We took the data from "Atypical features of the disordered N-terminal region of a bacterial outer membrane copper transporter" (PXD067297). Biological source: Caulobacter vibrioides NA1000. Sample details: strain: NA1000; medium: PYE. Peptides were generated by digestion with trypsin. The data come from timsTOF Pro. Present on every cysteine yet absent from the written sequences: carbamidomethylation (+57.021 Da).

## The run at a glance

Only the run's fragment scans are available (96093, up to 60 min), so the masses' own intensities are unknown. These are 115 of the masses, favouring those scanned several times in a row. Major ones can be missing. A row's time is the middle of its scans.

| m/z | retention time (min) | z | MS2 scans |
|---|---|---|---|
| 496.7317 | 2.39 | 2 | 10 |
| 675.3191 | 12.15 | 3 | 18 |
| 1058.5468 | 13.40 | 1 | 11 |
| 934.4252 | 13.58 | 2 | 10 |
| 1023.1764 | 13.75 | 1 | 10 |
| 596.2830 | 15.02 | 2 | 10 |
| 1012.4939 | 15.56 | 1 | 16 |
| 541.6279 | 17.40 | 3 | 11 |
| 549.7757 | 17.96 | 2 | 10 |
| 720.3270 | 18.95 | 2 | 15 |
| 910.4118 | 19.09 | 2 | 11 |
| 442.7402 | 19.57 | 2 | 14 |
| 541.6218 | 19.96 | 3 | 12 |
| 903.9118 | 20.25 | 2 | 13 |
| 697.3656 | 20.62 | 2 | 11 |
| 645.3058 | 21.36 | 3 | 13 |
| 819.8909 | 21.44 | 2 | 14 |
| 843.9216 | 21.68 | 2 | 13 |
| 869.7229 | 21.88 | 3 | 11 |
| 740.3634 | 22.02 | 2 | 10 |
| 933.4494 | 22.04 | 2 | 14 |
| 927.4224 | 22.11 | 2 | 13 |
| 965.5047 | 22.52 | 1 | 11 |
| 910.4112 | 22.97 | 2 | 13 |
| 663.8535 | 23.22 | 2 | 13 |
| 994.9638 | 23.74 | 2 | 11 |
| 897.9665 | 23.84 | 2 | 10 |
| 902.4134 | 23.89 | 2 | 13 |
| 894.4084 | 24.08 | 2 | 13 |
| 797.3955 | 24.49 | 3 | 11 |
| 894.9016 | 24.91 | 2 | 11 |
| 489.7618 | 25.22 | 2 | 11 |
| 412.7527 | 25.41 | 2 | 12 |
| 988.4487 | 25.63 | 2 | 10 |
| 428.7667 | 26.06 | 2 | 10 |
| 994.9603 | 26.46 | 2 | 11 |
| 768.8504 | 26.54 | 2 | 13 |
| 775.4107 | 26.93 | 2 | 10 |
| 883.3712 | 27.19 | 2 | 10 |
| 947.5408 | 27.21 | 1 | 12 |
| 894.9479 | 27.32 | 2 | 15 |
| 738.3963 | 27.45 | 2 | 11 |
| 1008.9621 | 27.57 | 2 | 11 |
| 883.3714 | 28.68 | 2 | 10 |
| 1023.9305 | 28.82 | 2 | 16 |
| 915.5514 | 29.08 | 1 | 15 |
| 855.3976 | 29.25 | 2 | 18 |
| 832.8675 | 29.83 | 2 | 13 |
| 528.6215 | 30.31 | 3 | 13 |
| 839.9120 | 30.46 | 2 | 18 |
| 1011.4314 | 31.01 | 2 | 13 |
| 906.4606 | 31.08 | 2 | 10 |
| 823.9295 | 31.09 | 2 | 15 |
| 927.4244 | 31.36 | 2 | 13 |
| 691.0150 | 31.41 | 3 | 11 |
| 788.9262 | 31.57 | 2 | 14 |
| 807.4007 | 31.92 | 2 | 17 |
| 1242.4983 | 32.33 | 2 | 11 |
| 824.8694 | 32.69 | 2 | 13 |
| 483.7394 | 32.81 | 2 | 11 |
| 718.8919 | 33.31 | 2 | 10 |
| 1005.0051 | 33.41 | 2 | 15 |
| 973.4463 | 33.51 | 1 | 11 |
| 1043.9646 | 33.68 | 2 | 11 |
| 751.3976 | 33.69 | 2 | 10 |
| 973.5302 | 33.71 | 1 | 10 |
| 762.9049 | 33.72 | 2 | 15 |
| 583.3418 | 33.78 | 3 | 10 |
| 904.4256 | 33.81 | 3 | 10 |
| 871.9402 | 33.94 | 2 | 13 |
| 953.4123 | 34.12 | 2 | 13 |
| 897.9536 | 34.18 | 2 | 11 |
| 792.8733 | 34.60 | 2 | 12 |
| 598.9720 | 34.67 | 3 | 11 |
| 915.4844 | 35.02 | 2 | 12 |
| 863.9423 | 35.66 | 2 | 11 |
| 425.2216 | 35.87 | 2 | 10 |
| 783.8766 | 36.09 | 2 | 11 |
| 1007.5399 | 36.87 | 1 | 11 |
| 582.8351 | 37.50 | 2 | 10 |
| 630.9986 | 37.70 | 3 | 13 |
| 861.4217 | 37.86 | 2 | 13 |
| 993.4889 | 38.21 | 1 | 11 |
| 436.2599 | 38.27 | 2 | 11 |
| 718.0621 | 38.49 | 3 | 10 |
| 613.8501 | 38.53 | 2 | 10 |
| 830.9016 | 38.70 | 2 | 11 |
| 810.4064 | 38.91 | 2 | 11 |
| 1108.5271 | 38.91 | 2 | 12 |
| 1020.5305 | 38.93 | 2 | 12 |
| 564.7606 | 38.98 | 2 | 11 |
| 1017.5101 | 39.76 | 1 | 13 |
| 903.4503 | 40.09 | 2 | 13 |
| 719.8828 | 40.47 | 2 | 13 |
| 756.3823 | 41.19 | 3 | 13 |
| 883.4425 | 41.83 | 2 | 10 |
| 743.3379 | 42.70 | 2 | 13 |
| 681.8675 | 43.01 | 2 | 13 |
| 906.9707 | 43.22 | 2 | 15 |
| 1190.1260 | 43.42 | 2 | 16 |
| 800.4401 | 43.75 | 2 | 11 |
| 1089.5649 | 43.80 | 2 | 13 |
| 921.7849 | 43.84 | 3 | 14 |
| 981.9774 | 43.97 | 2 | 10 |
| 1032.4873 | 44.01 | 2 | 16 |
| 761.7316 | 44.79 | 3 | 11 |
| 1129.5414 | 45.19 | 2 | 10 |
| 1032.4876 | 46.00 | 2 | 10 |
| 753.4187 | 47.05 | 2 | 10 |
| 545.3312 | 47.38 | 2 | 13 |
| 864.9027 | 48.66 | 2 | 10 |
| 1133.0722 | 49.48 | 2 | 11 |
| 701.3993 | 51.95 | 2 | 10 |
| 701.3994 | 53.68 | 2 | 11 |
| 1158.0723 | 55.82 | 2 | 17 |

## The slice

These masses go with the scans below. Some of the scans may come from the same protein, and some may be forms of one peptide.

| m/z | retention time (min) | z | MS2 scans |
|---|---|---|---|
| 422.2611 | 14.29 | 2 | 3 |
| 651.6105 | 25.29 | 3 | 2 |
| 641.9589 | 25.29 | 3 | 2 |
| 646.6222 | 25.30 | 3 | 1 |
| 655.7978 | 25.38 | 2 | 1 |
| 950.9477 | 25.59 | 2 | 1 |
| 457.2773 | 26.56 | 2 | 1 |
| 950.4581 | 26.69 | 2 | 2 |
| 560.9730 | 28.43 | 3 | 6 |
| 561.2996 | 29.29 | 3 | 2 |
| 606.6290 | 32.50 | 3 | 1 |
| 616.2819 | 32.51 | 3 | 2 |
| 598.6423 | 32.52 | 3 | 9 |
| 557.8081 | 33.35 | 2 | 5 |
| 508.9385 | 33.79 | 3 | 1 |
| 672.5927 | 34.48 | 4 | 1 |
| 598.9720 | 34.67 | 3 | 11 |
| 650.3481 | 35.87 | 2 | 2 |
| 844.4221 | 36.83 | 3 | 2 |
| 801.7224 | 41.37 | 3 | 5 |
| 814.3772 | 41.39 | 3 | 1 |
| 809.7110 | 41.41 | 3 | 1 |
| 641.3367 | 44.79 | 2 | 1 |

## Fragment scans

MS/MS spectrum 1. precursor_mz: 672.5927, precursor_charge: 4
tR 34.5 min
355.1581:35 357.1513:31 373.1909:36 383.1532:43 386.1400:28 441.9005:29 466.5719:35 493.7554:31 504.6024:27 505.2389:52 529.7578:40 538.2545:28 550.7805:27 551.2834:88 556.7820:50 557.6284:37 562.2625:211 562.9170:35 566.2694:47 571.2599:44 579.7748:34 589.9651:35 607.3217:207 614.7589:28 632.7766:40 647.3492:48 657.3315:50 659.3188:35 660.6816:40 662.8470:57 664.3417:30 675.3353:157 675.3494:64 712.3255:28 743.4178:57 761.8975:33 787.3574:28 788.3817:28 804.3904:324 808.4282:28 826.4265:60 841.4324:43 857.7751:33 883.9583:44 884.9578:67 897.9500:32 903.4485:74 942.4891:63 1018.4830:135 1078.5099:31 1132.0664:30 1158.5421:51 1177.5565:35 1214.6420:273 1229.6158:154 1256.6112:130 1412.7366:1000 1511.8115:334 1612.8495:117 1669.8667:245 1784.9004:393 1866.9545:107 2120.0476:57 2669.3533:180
Peptide call: KNFDGLEVDGTVAQINQDGQLNRR, probability 99%
Identified fragments: 1412.74 -> y12, 1784.90 -> y16, 1511.81 -> y13, 804.39 -> b7, 1669.87 -> y15, 562.26 -> b5, 607.32 -> y10^2, 1018.48 -> b9, 1612.85 -> y14, 1866.95 -> y17-NH3, 903.45 -> b8, 675.35 -> b6, 942.49 -> y17^2, 826.43 -> y15-H2O^2, 662.85 -> y11-NH3^2, 743.42 -> y6, 505.24 -> b4, 1158.54 -> b11-H2O, 657.33 -> b6-H2O, 647.35 -> a6, 883.96 -> y16-H2O^2, 841.43 -> y7-NH3, 373.19 -> b3-NH3, 579.77 -> b11-H2O^2, 493.76 -> y8^2, 538.25 -> b10^2, 787.36 -> b7-NH3, 504.60 -> y13^3, 550.78 -> y9^2

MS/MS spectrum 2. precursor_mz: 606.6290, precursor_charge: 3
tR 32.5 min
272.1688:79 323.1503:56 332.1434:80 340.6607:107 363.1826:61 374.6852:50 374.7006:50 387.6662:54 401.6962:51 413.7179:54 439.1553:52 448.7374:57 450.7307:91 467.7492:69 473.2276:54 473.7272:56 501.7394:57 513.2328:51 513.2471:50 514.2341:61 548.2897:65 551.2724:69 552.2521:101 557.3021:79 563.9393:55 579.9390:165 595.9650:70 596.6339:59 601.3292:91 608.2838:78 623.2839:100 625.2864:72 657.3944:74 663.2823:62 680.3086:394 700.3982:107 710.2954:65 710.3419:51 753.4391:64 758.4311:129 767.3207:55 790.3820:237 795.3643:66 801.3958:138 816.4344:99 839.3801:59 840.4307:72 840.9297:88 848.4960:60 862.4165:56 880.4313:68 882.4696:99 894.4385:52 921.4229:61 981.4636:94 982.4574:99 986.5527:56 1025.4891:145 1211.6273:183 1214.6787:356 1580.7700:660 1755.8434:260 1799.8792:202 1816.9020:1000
Peptide call: HVGSNGAGLSVDVDTIPR + an aluminium ion in place of three protons (+23.958 Da) (site open), probability 40%
Identified fragments: 680.31 -> b8, 1025.49 -> y9, 340.66 -> b8^2, 552.25 -> b6, 623.28 -> b7, 332.14 -> b8-NH3^2, 272.17 -> y2, 625.29 -> y5, 880.43 -> b10, 663.28 -> b8-NH3, 921.42 -> y8-NH3, 363.18 -> b4-H2O, 839.38 -> y7, 862.42 -> b10-H2O, 710.34 -> y14-H2O^2, 513.25 -> y9^2

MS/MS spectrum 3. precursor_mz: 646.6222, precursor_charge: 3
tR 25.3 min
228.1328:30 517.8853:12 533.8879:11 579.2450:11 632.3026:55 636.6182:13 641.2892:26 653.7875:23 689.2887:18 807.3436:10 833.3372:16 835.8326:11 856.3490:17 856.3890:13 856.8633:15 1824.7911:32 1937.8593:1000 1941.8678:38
Peptide call: LNVYASAEYEKNDEVR and a calcium ion in place of two protons (+37.947 Da), position not fixed by the fragments, probability 40%
Identified fragments: 1937.86 -> precursor, 632.30 -> y5, 1824.79 -> y15, 228.13 -> b2, 653.79 -> b11^2, 689.29 -> y11^2

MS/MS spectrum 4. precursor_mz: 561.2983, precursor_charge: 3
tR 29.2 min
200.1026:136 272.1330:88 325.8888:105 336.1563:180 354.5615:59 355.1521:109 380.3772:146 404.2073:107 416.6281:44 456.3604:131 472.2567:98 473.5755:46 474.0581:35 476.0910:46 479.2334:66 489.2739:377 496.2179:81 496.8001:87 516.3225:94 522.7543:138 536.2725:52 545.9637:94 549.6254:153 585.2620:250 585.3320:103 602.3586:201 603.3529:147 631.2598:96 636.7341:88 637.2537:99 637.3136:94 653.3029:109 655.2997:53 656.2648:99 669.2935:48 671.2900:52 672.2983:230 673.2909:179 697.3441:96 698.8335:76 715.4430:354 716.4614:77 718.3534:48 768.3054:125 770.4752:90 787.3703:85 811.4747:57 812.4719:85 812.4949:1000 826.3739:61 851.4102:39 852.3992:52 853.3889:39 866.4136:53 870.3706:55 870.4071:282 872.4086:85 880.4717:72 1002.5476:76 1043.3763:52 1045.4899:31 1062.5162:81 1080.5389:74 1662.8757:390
Peptide call: RDPTN[Deamidated]SPTPLIQVSR, probability 95%
Identified fragments: 812.49 -> y7, 489.27 -> y4, 715.44 -> y6, 870.41 -> b8, 585.26 -> b5, 672.30 -> b6, 602.36 -> y5, 585.33 -> y5-NH3, 472.26 -> y4-NH3, 272.13 -> b2, 496.80 -> y9-H2O^2, 1062.52 -> b10-H2O, 1080.54 -> b10, 852.40 -> b8-H2O

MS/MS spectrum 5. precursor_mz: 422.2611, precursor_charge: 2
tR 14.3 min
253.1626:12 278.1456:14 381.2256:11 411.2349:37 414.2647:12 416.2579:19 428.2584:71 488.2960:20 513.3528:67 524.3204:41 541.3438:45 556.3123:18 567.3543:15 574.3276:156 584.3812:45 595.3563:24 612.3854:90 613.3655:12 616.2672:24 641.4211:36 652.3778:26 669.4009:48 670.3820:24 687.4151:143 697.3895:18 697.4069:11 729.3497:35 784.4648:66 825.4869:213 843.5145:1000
Peptide call: RLSALAGR, probability 99%
Identified fragments: 843.51 -> precursor, 574.33 -> y6, 687.42 -> y7, 612.39 -> b6, 428.26 -> b4, 669.40 -> b7, 584.38 -> a6, 541.34 -> b5, 524.32 -> b5-NH3, 411.23 -> b4-NH3, 652.38 -> b7-NH3, 595.36 -> b6-NH3, 670.38 -> y7-NH3, 416.26 -> y4, 556.31 -> y6-H2O, 253.16 -> b2-NH3

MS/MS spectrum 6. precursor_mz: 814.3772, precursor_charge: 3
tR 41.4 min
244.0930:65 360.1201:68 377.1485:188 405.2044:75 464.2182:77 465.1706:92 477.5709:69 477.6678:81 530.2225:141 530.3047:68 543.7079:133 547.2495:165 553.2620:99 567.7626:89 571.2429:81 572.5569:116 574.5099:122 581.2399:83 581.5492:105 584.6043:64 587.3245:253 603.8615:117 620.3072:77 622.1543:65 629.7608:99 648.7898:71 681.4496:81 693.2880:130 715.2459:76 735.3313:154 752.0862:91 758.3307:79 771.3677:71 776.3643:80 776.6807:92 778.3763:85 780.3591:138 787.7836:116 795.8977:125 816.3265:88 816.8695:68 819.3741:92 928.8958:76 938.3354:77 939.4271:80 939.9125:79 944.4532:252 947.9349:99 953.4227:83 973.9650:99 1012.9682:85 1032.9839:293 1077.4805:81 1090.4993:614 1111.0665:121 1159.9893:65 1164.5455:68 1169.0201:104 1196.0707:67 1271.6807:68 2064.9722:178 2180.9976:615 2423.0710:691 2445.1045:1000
Peptide call: NFDGLEVDGTVAQINQDGQLNR and a potassium ion in place of a proton (+37.956 Da), position not fixed by the fragments, probability 40%
Identified fragments: 1090.50 -> y20^2, 1032.98 -> y19^2, 587.32 -> y5, 944.45 -> y8, 377.15 -> b3, 2064.97 -> y19, 547.25 -> b5, 530.22 -> b5-NH3, 947.93 -> y17^2, 776.36 -> y21^3, 939.43 -> y17-NH3^2, 758.33 -> b7-NH3, 464.22 -> y8-NH3^2, 620.31 -> y11-NH3^2, 360.12 -> b3-NH3, 530.30 -> y4

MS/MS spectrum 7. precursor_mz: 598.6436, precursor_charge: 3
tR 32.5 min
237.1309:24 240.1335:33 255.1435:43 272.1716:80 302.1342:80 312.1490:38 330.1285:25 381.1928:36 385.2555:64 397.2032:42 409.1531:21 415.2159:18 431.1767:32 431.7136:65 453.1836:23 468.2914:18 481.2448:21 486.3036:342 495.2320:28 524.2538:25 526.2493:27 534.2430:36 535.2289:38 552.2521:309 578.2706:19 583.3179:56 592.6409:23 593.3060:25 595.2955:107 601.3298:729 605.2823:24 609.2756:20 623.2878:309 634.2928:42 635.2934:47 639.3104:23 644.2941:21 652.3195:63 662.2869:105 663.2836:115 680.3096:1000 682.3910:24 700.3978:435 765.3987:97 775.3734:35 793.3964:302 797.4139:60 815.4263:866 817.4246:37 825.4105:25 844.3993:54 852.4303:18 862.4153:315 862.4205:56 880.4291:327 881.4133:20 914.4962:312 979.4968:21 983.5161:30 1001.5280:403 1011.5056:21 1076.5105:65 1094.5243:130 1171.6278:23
Peptide call: HVGSNGAGLSVDVDTIPR, probability 99%
Identified fragments: 680.31 -> b8, 815.43 -> y7, 601.33 -> y5, 700.40 -> y6, 1001.53 -> y9, 486.30 -> y4, 880.43 -> b10, 862.42 -> b10-H2O, 914.50 -> y8, 552.25 -> b6, 623.29 -> b7, 793.40 -> b9, 1094.52 -> b12, 663.28 -> b8-NH3, 595.30 -> a7, 765.40 -> a9, 272.17 -> y2, 302.13 -> int(SVD), 1076.51 -> b12-H2O, 431.71 -> b10-H2O^2, 385.26 -> y3, 652.32 -> a8, 797.41 -> y7-H2O, 583.32 -> y5-H2O, 255.14 -> y2-NH3, 397.20 -> b9^2, 535.23 -> b6-NH3, 312.15 -> b7^2, 534.24 -> b6-H2O, 381.19 -> b4, 431.18 -> int(DVDT), 983.52 -> y9-H2O, 495.23 -> b5, 524.25 -> a6, 330.13 -> int(DVD), 605.28 -> b7-H2O, 682.39 -> y6-H2O, 592.64 -> precursor-H2O^3, 1171.63 -> y11, 481.24 -> b11-H2O^2, 979.50 -> b11, 468.29 -> y4-H2O, 852.43 -> a10, 415.22 -> int(LSVD)

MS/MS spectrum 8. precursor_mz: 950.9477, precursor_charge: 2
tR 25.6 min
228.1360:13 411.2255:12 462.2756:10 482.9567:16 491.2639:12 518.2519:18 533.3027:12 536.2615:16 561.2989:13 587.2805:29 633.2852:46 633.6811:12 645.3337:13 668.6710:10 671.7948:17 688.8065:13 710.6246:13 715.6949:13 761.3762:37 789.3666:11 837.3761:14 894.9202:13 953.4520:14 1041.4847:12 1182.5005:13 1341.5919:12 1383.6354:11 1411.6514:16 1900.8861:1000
Peptide call: LNVYASAEYEKN[Deamidated]DEVR, probability 90%
Identified fragments: 1900.89 -> precursor, 633.29 -> y5, 761.38 -> y6, 518.25 -> y4, 1411.65 -> y12, 837.38 -> y14^2, 561.30 -> b5, 228.14 -> b2, 533.30 -> a5, 1383.64 -> b12

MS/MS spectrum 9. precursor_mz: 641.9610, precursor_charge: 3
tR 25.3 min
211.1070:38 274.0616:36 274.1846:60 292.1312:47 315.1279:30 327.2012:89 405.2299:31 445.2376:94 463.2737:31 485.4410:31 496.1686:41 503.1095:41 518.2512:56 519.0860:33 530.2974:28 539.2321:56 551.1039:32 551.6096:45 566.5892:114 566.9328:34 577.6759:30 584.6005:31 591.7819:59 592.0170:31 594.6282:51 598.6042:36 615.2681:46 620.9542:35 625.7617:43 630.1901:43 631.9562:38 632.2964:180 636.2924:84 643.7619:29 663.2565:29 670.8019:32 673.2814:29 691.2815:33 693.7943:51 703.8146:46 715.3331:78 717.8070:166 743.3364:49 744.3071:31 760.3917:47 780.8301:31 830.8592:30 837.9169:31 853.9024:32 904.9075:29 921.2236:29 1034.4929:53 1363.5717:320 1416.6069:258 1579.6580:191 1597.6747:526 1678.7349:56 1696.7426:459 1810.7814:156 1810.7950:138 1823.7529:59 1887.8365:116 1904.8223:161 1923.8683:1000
Peptide call: LNVYASAEYEKNDEVR with an aluminium ion in place of three protons (+23.958 Da) (unlocalised), probability 90%
Identified fragments: 1923.87 -> precursor, 1597.67 -> y13, 1696.74 -> y14, 1363.57 -> y11, 1416.61 -> y12-H2O, 1579.66 -> y13-H2O, 632.30 -> y5, 717.81 -> y12^2, 1810.78 -> y15, 327.20 -> b3, 636.29 -> precursor-NH3^3, 274.18 -> y2, 518.25 -> y4, 1678.73 -> y14-H2O, 1034.49 -> y8-H2O, 760.39 -> y6, 615.27 -> y5-NH3, 703.81 -> b12^2, 211.11 -> b2-NH3, 673.28 -> y11-H2O^2

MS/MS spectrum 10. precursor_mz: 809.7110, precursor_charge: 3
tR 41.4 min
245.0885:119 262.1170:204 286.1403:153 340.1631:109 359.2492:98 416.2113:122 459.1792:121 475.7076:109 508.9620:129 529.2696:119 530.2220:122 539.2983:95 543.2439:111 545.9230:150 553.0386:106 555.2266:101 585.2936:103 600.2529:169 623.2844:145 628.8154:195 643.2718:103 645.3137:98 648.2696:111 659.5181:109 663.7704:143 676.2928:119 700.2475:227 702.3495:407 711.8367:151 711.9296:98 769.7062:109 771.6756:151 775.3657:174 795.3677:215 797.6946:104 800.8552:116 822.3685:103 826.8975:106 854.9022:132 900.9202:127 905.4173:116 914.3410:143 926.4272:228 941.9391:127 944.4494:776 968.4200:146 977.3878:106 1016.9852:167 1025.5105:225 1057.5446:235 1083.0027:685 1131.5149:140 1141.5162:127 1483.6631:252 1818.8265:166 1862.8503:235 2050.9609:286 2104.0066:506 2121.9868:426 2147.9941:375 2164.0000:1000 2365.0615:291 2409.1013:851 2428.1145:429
Peptide call: NFDGLEVDGTVAQINQDGQLNR plus an aluminium ion in place of three protons (+23.958 Da), site not determined, probability 40%
Identified fragments: 944.45 -> y8, 702.35 -> y6, 2147.99 -> y20-H2O, 2050.96 -> y19, 1483.66 -> b14, 1057.54 -> y9, 1862.85 -> y17-H2O, 926.43 -> y8-H2O, 262.12 -> b2, 628.82 -> y11^2, 775.37 -> b7, 1016.99 -> y19-H2O^2, 286.14 -> int(DGL), 914.34 -> b8, 530.22 -> b5-NH3, 245.09 -> b2-NH3, 529.27 -> y9^2, 676.29 -> b6

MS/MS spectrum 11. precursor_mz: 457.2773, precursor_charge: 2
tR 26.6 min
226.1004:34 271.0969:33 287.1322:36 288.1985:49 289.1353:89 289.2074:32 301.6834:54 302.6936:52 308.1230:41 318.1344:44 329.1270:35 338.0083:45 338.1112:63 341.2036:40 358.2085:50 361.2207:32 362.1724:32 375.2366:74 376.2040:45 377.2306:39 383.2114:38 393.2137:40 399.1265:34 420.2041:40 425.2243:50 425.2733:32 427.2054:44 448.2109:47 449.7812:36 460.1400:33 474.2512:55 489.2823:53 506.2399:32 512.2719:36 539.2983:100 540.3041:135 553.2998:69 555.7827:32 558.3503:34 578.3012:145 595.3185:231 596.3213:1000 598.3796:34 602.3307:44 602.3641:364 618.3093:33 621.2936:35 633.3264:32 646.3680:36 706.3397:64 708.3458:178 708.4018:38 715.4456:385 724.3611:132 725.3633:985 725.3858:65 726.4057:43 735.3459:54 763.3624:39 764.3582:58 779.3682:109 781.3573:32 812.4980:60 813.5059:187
Relative to scan 4, this peptide measures about 768.33 Da lighter. The peaks in common include scan 4's y4, y5, y6 and y7.
Peptide call: TPLIQVSR, probability 98%
Identified fragments: 715.45 -> y6, 602.36 -> y5, 812.50 -> y7, 301.68 -> y5^2, 489.28 -> y4, 361.22 -> y3, 425.27 -> b4

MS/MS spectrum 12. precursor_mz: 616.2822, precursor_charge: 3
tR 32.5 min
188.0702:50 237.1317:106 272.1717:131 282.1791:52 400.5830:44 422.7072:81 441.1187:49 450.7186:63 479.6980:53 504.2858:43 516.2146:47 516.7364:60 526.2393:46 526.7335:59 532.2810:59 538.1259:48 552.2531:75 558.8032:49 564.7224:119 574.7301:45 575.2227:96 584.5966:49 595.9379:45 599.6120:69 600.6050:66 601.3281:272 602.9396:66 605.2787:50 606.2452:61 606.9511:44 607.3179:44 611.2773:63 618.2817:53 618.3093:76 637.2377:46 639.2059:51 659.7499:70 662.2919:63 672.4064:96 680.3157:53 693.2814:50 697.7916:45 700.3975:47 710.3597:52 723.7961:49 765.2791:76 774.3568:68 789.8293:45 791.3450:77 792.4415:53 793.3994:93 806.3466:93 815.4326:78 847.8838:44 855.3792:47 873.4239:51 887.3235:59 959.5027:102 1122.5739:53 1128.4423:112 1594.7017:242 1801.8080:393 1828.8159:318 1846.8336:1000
Peptide call: HVGSNGAGLSVDVDTIPR + an iron(III) ion in place of three protons (+52.911 Da) (site open), probability 40%
Identified fragments: 1846.83 -> precursor, 601.33 -> y5, 272.17 -> y2, 237.13 -> b2, 793.40 -> b9, 552.25 -> b6, 662.29 -> b8-H2O, 680.32 -> b8, 605.28 -> b7-H2O, 855.38 -> y17^2, 700.40 -> y6

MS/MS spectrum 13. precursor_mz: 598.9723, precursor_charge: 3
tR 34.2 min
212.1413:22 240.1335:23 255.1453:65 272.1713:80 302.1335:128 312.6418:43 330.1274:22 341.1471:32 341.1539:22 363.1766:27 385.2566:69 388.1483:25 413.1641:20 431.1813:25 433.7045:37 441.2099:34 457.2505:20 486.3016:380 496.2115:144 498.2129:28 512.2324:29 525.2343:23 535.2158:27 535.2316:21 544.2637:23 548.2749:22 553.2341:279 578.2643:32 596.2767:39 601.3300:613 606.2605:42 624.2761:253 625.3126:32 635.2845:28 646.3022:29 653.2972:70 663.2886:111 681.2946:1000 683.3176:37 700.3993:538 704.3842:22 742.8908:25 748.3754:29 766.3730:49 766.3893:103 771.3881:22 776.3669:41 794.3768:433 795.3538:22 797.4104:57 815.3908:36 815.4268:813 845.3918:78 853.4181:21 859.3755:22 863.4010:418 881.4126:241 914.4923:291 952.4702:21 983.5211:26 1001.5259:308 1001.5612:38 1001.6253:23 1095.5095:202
Compared with scan 7, this peptide measures about 0.99 Da heavier. Shared peaks include that scan's y2, y3, y4, y5, y6, y7, y8 and y9. Shifted by that mass, divided by the ion's charge: that scan's b5 to 496.21, b6 to 553.23, b7 to 624.28, b7^2 to 312.64, b8 to 681.29.
Peptide call: HVGSN[Deamidated]GAGLSVDVDTIPR, probability 98%
Identified fragments: 681.29 -> b8, 815.43 -> y7, 601.33 -> y5, 700.40 -> y6, 794.38 -> b9, 863.40 -> b10-H2O, 486.30 -> y4, 1001.53 -> y9, 914.49 -> y8, 553.23 -> b6, 624.28 -> b7, 881.41 -> b10, 1095.51 -> b12, 496.21 -> b5, 302.13 -> int(SVD), 663.29 -> b8-H2O, 766.39 -> a9, 272.17 -> y2, 653.30 -> a8, 385.26 -> y3, 255.15 -> y2-NH3, 797.41 -> y7-H2O, 312.64 -> b7^2, 606.26 -> b7-H2O, 776.37 -> b9-H2O, 596.28 -> a7, 441.21 -> b10^2, 646.30 -> b14-H2O^2, 363.18 -> b4-H2O, 983.52 -> y9-H2O, 341.15 -> b8^2, 330.13 -> int(DVD), 853.42 -> a10, 535.23 -> b6-H2O

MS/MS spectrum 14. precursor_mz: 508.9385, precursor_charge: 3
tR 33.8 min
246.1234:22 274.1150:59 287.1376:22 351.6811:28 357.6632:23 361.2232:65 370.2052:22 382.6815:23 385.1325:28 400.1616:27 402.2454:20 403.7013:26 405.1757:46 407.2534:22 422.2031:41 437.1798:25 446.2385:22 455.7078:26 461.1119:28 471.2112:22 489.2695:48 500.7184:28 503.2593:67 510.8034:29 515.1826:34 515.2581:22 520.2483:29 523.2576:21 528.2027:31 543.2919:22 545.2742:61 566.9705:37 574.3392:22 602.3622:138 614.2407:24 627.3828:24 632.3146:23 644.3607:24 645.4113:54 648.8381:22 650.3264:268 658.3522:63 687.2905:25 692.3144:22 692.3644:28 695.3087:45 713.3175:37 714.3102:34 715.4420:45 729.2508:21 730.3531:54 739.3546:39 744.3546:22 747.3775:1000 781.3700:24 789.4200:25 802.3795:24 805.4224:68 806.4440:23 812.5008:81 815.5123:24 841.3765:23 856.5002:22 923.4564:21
Compared with scan 11, the neutral mass is about 611.25 Da heavier. The peaks in common include scan 11's y3, y4, y5, y6 and y7.
Peptide call: DPTNSPTPLIQVSR, probability 90%
Identified fragments: 602.36 -> y5, 812.50 -> y7, 503.26 -> precursor-NH3^3, 361.22 -> y3, 489.27 -> y4, 715.44 -> y6, 695.31 -> b7-H2O, 713.32 -> b7, 923.46 -> b9

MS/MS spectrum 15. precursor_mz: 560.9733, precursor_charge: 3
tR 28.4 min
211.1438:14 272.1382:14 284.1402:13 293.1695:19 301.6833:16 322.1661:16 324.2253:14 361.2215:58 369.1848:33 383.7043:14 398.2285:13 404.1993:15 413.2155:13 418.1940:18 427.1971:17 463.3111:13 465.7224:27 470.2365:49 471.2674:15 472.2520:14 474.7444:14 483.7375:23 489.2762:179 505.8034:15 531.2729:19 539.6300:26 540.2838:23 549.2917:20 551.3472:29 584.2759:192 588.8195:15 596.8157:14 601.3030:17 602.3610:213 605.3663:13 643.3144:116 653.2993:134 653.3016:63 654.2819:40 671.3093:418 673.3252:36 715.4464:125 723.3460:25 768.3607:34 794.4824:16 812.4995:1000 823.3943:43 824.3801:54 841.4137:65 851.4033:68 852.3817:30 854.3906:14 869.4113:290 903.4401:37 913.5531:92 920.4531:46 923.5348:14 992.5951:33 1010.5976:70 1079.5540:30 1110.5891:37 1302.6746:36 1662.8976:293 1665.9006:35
Relative to scan 4, the neutral mass is about 0.98 Da lighter. Shared peaks include that scan's b2, y4, y5, y6 and y7. Shifted by that mass: scan 4's b5 to 584.28, b6 to 671.31, b10 to 1079.55.
Peptide call: RDPTNSPTPLIQVSR, probability 99%
Identified fragments: 812.50 -> y7, 671.31 -> b6, 869.41 -> b8, 602.36 -> y5, 584.28 -> b5, 489.28 -> y4, 653.30 -> b6-H2O, 715.45 -> y6, 643.31 -> a6, 913.55 -> y8, 1010.60 -> y9, 851.40 -> b8-H2O, 841.41 -> a8, 361.22 -> y3, 470.24 -> b4, 654.28 -> b6-NH3, 1302.67 -> b12-H2O, 768.36 -> b7, 992.60 -> y9-H2O, 369.18 -> b3, 1079.55 -> b10, 852.38 -> b8-NH3, 540.28 -> b10^2, 483.74 -> b9^2, 531.27 -> b10-H2O^2, 293.17 -> y5-NH3^2, 301.68 -> y5^2, 794.48 -> y7-H2O, 505.80 -> y9^2, 471.27 -> y4-H2O, 272.14 -> b2, 596.82 -> b11^2, 324.23 -> int(PLI), 472.25 -> y4-NH3, 211.14 -> int(PL)

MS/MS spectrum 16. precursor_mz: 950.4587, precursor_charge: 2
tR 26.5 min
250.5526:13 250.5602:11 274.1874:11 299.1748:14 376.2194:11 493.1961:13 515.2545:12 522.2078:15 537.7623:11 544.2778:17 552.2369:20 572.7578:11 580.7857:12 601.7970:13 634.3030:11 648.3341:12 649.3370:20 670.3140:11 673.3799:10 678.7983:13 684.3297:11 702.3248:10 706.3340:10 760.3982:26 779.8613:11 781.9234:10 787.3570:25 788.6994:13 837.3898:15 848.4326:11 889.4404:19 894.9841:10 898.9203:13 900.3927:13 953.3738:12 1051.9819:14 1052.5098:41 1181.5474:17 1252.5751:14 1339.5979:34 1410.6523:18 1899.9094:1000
Against scan 9, the neutral mass is about 23.96 Da lighter. Recurring here: scan 9's y2 and y6. Shifted by that mass: that scan's y11 to 1339.60.
Peptide call: LNVYASAEYEKNDEVR, probability 99%
Identified fragments: 1899.91 -> precursor, 1052.51 -> y8, 1339.60 -> y11, 760.40 -> y6, 787.36 -> y13^2, 889.44 -> y7, 1410.65 -> y12, 1181.55 -> y9, 544.28 -> b5-NH3, 1252.58 -> y10, 648.33 -> b6, 274.19 -> y2, 670.31 -> y11^2

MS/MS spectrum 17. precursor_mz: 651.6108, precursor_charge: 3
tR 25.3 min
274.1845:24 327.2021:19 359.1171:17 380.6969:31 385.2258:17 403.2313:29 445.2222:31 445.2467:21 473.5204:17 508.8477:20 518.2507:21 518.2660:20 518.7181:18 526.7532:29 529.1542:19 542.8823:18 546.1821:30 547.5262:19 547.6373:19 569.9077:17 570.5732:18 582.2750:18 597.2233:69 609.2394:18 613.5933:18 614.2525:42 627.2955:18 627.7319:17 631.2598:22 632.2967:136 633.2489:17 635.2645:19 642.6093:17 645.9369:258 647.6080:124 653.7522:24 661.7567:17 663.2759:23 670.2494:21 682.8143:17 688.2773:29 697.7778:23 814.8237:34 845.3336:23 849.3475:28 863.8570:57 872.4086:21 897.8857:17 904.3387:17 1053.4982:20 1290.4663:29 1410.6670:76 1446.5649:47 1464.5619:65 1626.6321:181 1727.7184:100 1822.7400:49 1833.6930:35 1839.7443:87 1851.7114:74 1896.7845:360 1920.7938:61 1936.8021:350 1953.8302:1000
Compared with scan 9, the neutral mass is about 28.95 Da heavier. Recurring here: scan 9's b3, y2, y4 and y5. Shifted by that mass: that scan's y13 to 1626.63, y15 to 1839.74.
Peptide call: LNVYASAEYEKNDEVR with an iron(III) ion in place of three protons (+52.911 Da); the site is not settled, probability 90%
Identified fragments: 645.94 -> precursor-NH3^3, 1626.63 -> y13, 632.30 -> y5, 1839.74 -> y15, 1822.74 -> y15-NH3, 380.70 -> y6^2, 445.22 -> y7^2, 403.23 -> y3, 526.75 -> y8^2, 274.18 -> y2, 872.41 -> y7-NH3, 518.25 -> y4, 327.20 -> b3, 542.88 -> y13^3, 359.12 -> int(NDE), 385.23 -> y3-H2O

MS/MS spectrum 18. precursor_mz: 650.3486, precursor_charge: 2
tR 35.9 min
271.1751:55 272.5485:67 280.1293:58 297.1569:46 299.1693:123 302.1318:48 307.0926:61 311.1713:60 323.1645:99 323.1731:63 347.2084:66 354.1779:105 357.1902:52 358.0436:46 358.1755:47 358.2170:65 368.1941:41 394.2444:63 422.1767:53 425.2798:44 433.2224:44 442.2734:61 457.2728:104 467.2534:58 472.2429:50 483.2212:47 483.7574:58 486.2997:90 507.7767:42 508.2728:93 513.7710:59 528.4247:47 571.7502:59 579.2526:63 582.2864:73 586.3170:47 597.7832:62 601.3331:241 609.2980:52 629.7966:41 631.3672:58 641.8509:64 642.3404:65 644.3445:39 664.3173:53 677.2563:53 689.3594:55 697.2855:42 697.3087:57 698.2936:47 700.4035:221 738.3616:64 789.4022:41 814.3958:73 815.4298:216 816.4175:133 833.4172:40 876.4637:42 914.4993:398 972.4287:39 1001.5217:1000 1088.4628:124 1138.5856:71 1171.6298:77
Compared with scan 7, the neutral mass is about 494.23 Da lighter. Recurring here: scan 7's y4, y5, y6, y7, y8, y9 and y11. Shifted by that mass: that scan's b9 to 299.17 (b4 here).
Peptide call: GAGLSVDVDTIPR, probability 99%
Identified fragments: 1001.52 -> y9, 914.50 -> y8, 601.33 -> y5, 700.40 -> y6, 815.43 -> y7, 299.17 -> b4, 486.30 -> y4, 1171.63 -> y11, 582.29 -> b7-H2O, 814.40 -> b9, 467.25 -> b6-H2O, 271.18 -> a4, 586.32 -> y11^2, 368.19 -> b5-H2O

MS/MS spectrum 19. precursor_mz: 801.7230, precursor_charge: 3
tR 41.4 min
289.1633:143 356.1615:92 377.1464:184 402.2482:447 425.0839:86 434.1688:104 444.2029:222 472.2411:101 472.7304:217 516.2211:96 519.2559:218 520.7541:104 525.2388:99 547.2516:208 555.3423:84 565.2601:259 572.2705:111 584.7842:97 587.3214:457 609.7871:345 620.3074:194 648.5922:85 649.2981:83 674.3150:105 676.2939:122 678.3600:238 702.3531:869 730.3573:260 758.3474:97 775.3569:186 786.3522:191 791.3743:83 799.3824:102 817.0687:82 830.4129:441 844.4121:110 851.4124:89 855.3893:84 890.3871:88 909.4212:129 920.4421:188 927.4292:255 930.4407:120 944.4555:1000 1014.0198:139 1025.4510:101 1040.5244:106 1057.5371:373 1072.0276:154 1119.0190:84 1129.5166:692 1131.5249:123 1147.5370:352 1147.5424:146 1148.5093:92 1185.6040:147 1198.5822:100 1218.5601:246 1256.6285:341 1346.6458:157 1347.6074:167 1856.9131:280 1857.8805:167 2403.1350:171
Peptide call: NFDGLEVDGTVAQINQDGQLNR, probability 99%
Identified fragments: 944.46 -> y8, 702.35 -> y6, 1129.52 -> b11-H2O, 587.32 -> y5, 402.25 -> y3, 830.41 -> y7, 1057.54 -> y9, 1147.54 -> b11, 1256.63 -> y11, 1856.91 -> y17, 927.43 -> y8-NH3, 1218.56 -> b12, 678.36 -> y12^2, 519.26 -> a5, 472.73 -> y8^2, 547.25 -> b5, 620.31 -> y11-NH3^2, 920.44 -> y17-NH3^2, 775.36 -> b7, 377.15 -> b3, 1346.65 -> b13, 1185.60 -> y10, 289.16 -> y2, 1014.02 -> y19^2, 676.29 -> b6, 1040.52 -> y9-NH3, 434.17 -> b4, 520.75 -> y9-NH3^2, 584.78 -> y10-NH3^2, 758.35 -> b7-NH3, 890.39 -> b8

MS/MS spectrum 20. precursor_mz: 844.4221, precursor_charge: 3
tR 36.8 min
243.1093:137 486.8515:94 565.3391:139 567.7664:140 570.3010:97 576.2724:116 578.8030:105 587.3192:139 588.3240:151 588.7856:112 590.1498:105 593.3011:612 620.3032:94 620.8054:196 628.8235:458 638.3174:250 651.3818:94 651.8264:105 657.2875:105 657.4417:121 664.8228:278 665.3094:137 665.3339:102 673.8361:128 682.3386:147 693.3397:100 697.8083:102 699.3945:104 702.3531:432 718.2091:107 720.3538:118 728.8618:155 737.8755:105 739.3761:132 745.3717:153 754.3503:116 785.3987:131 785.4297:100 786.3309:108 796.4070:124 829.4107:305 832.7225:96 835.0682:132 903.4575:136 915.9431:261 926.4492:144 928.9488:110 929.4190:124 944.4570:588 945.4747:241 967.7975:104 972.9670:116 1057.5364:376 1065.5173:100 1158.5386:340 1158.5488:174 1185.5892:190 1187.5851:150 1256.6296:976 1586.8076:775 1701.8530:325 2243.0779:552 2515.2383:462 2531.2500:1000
Compared with scan 19, the neutral mass is about 128.10 Da heavier. The peaks in common include that scan's y5, y6, y8, y9, y10 and y11. Moved by the same mass: scan 19's b7 to 903.46 (b8 here).
Peptide call: KNFDGLEVDGTVAQINQDGQLNR, probability 99%
Identified fragments: 2531.25 -> precursor, 1256.63 -> y11, 593.30 -> y10^2, 944.46 -> y8, 2243.08 -> b21, 628.82 -> y11^2, 702.35 -> y6, 1057.54 -> y9, 1158.54 -> b11-H2O, 1701.85 -> b16, 664.82 -> b13-H2O^2, 638.32 -> b12^2, 1185.59 -> y10, 728.86 -> b14-H2O^2, 926.45 -> y8-H2O, 587.32 -> y5, 243.11 -> int(NQ), 665.31 -> b13-NH3^2, 903.46 -> b8, 785.40 -> b15-H2O^2, 673.84 -> b13^2, 720.35 -> y13-NH3^2, 972.97 -> b18^2, 588.79 -> b11^2, 928.95 -> y17^2, 737.88 -> b14^2, 1065.52 -> b20^2, 570.30 -> y5-NH3, 620.30 -> y11-NH3^2

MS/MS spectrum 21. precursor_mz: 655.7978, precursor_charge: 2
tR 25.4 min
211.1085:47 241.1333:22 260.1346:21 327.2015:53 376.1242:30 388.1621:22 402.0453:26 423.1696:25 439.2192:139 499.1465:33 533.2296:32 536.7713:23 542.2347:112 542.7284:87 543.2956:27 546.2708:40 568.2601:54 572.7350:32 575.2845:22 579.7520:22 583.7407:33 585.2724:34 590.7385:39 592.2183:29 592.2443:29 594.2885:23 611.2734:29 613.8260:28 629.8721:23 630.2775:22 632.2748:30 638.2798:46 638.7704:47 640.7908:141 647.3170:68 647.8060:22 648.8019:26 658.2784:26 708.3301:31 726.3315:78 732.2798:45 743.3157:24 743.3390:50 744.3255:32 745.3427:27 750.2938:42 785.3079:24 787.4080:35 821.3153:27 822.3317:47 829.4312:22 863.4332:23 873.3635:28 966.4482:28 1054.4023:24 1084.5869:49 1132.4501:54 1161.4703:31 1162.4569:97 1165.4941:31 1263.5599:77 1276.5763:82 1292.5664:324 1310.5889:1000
Peptide call: no peptide assigned

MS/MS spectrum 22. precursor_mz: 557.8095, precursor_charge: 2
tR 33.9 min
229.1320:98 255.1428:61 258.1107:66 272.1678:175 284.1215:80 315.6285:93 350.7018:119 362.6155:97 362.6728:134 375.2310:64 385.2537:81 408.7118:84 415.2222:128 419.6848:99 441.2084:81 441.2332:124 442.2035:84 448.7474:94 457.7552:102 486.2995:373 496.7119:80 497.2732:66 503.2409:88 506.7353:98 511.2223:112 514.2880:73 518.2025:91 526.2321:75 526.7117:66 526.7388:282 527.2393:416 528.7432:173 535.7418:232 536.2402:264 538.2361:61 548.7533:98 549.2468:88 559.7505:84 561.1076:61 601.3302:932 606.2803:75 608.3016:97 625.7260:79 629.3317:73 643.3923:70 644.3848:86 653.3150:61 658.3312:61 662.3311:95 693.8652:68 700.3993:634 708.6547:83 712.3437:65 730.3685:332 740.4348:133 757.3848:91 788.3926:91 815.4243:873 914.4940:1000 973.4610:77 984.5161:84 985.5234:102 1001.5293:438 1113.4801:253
Against scan 18, this peptide measures about 185.08 Da lighter. Shared peaks include that scan's y4, y5, y6, y7, y8 and y9.
Peptide call: LSVDVDTIPR, probability 99%
Identified fragments: 914.49 -> y8, 601.33 -> y5, 815.42 -> y7, 700.40 -> y6, 1001.53 -> y9, 486.30 -> y4, 730.37 -> b7, 272.17 -> y2, 415.22 -> b4, 350.70 -> y6^2, 457.76 -> y8^2, 985.52 -> y9-NH3 13C, 448.75 -> y8-H2O^2, 984.52 -> y9-NH3, 385.25 -> y3, 514.29 -> b5, 712.34 -> b7-H2O, 255.14 -> y2-NH3

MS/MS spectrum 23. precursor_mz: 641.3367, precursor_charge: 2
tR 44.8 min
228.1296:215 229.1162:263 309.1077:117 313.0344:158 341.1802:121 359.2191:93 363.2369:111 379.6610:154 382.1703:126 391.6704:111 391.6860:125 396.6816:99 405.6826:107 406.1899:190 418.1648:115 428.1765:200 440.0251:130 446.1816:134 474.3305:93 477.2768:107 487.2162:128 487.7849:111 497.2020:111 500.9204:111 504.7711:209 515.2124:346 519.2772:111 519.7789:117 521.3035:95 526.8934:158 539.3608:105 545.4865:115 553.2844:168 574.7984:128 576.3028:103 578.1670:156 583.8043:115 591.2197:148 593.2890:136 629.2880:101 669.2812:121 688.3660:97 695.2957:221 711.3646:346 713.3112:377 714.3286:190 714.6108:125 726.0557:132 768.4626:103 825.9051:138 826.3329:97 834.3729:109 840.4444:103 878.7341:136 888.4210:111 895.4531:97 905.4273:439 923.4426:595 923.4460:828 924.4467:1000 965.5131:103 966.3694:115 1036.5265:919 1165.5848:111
Peptide call: DPTNSPTPLIQV, probability 80%
Identified fragments: 1036.53 -> b10, 923.45 -> b9, 905.43 -> b9-H2O, 713.31 -> b7, 515.21 -> b5, 229.12 -> y2-NH3, 695.30 -> b7-H2O, 428.18 -> b4, 487.22 -> a5, 497.20 -> b5-H2O, 895.45 -> a9

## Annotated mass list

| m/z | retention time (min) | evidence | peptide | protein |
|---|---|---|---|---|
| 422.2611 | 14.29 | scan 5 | RLSALAGR | chvT |
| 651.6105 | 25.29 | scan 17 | LNVYASAEYEKNDEVR with an iron(III) ion in place of three protons (+52.911 Da) (unlocalised) | chvT |
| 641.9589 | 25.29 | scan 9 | LNVYASAEYEKNDEVR with an aluminium ion in place of three protons (+23.958 Da); the site is not settled | chvT |
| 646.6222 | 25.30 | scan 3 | LNVYASAEYEKNDEVR with a calcium ion in place of two protons (+37.947 Da); the site is not settled (only a guess) | chvT, if the peptide is right |
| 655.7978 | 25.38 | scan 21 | no label | - |
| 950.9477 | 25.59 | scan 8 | LNVYASAEYEKN[Deamidated]DEVR | chvT |
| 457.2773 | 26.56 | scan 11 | TPLIQVSR | chvT |
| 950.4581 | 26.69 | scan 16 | LNVYASAEYEKNDEVR | chvT |
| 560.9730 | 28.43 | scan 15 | RDPTNSPTPLIQVSR | chvT |
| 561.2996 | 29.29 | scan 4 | RDPTN[Deamidated]SPTPLIQVSR | chvT |
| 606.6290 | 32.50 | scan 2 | HVGSNGAGLSVDVDTIPR plus an aluminium ion in place of three protons (+23.958 Da), site not determined (only a guess) | chvT, if the peptide is right |
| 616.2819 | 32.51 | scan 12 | HVGSNGAGLSVDVDTIPR with an iron(III) ion in place of three protons (+52.911 Da); the site is not settled (only a guess) | chvT, if the peptide is right |
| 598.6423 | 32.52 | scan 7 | HVGSNGAGLSVDVDTIPR | chvT |
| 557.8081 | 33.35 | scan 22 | LSVDVDTIPR | chvT |
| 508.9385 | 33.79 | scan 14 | DPTNSPTPLIQVSR | chvT |
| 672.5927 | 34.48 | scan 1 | KNFDGLEVDGTVAQINQDGQLNRR | chvT |
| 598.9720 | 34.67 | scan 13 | HVGSN[Deamidated]GAGLSVDVDTIPR | chvT |
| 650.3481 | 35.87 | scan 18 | GAGLSVDVDTIPR | chvT |
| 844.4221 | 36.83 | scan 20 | KNFDGLEVDGTVAQINQDGQLNR | chvT |
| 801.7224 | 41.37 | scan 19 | NFDGLEVDGTVAQINQDGQLNR | chvT |
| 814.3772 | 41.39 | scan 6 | NFDGLEVDGTVAQINQDGQLNR with a potassium ion in place of a proton (+37.956 Da); the site is not settled (only a guess) | chvT, if the peptide is right |
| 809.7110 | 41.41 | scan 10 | NFDGLEVDGTVAQINQDGQLNR plus an aluminium ion in place of three protons (+23.958 Da), site not determined (only a guess) | chvT, if the peptide is right |
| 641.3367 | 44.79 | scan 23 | DPTNSPTPLIQV (uncertain) | chvT, if the peptide is right |

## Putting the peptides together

- Scans 1, 4, 5, 7, 8, 9, 11, 13, 14, 15, 16, 17, 18, 19, 20 and 22: 11 peptides of TonB-dependent outer membrane receptor ChvT (chvT, A0A0H3CCA6). These scans cover residues 53-67, 129-146, 178-208 and 215-230 of its 1093 residues. Scans 2, 3, 6, 10, 12 and 23 may belong here too.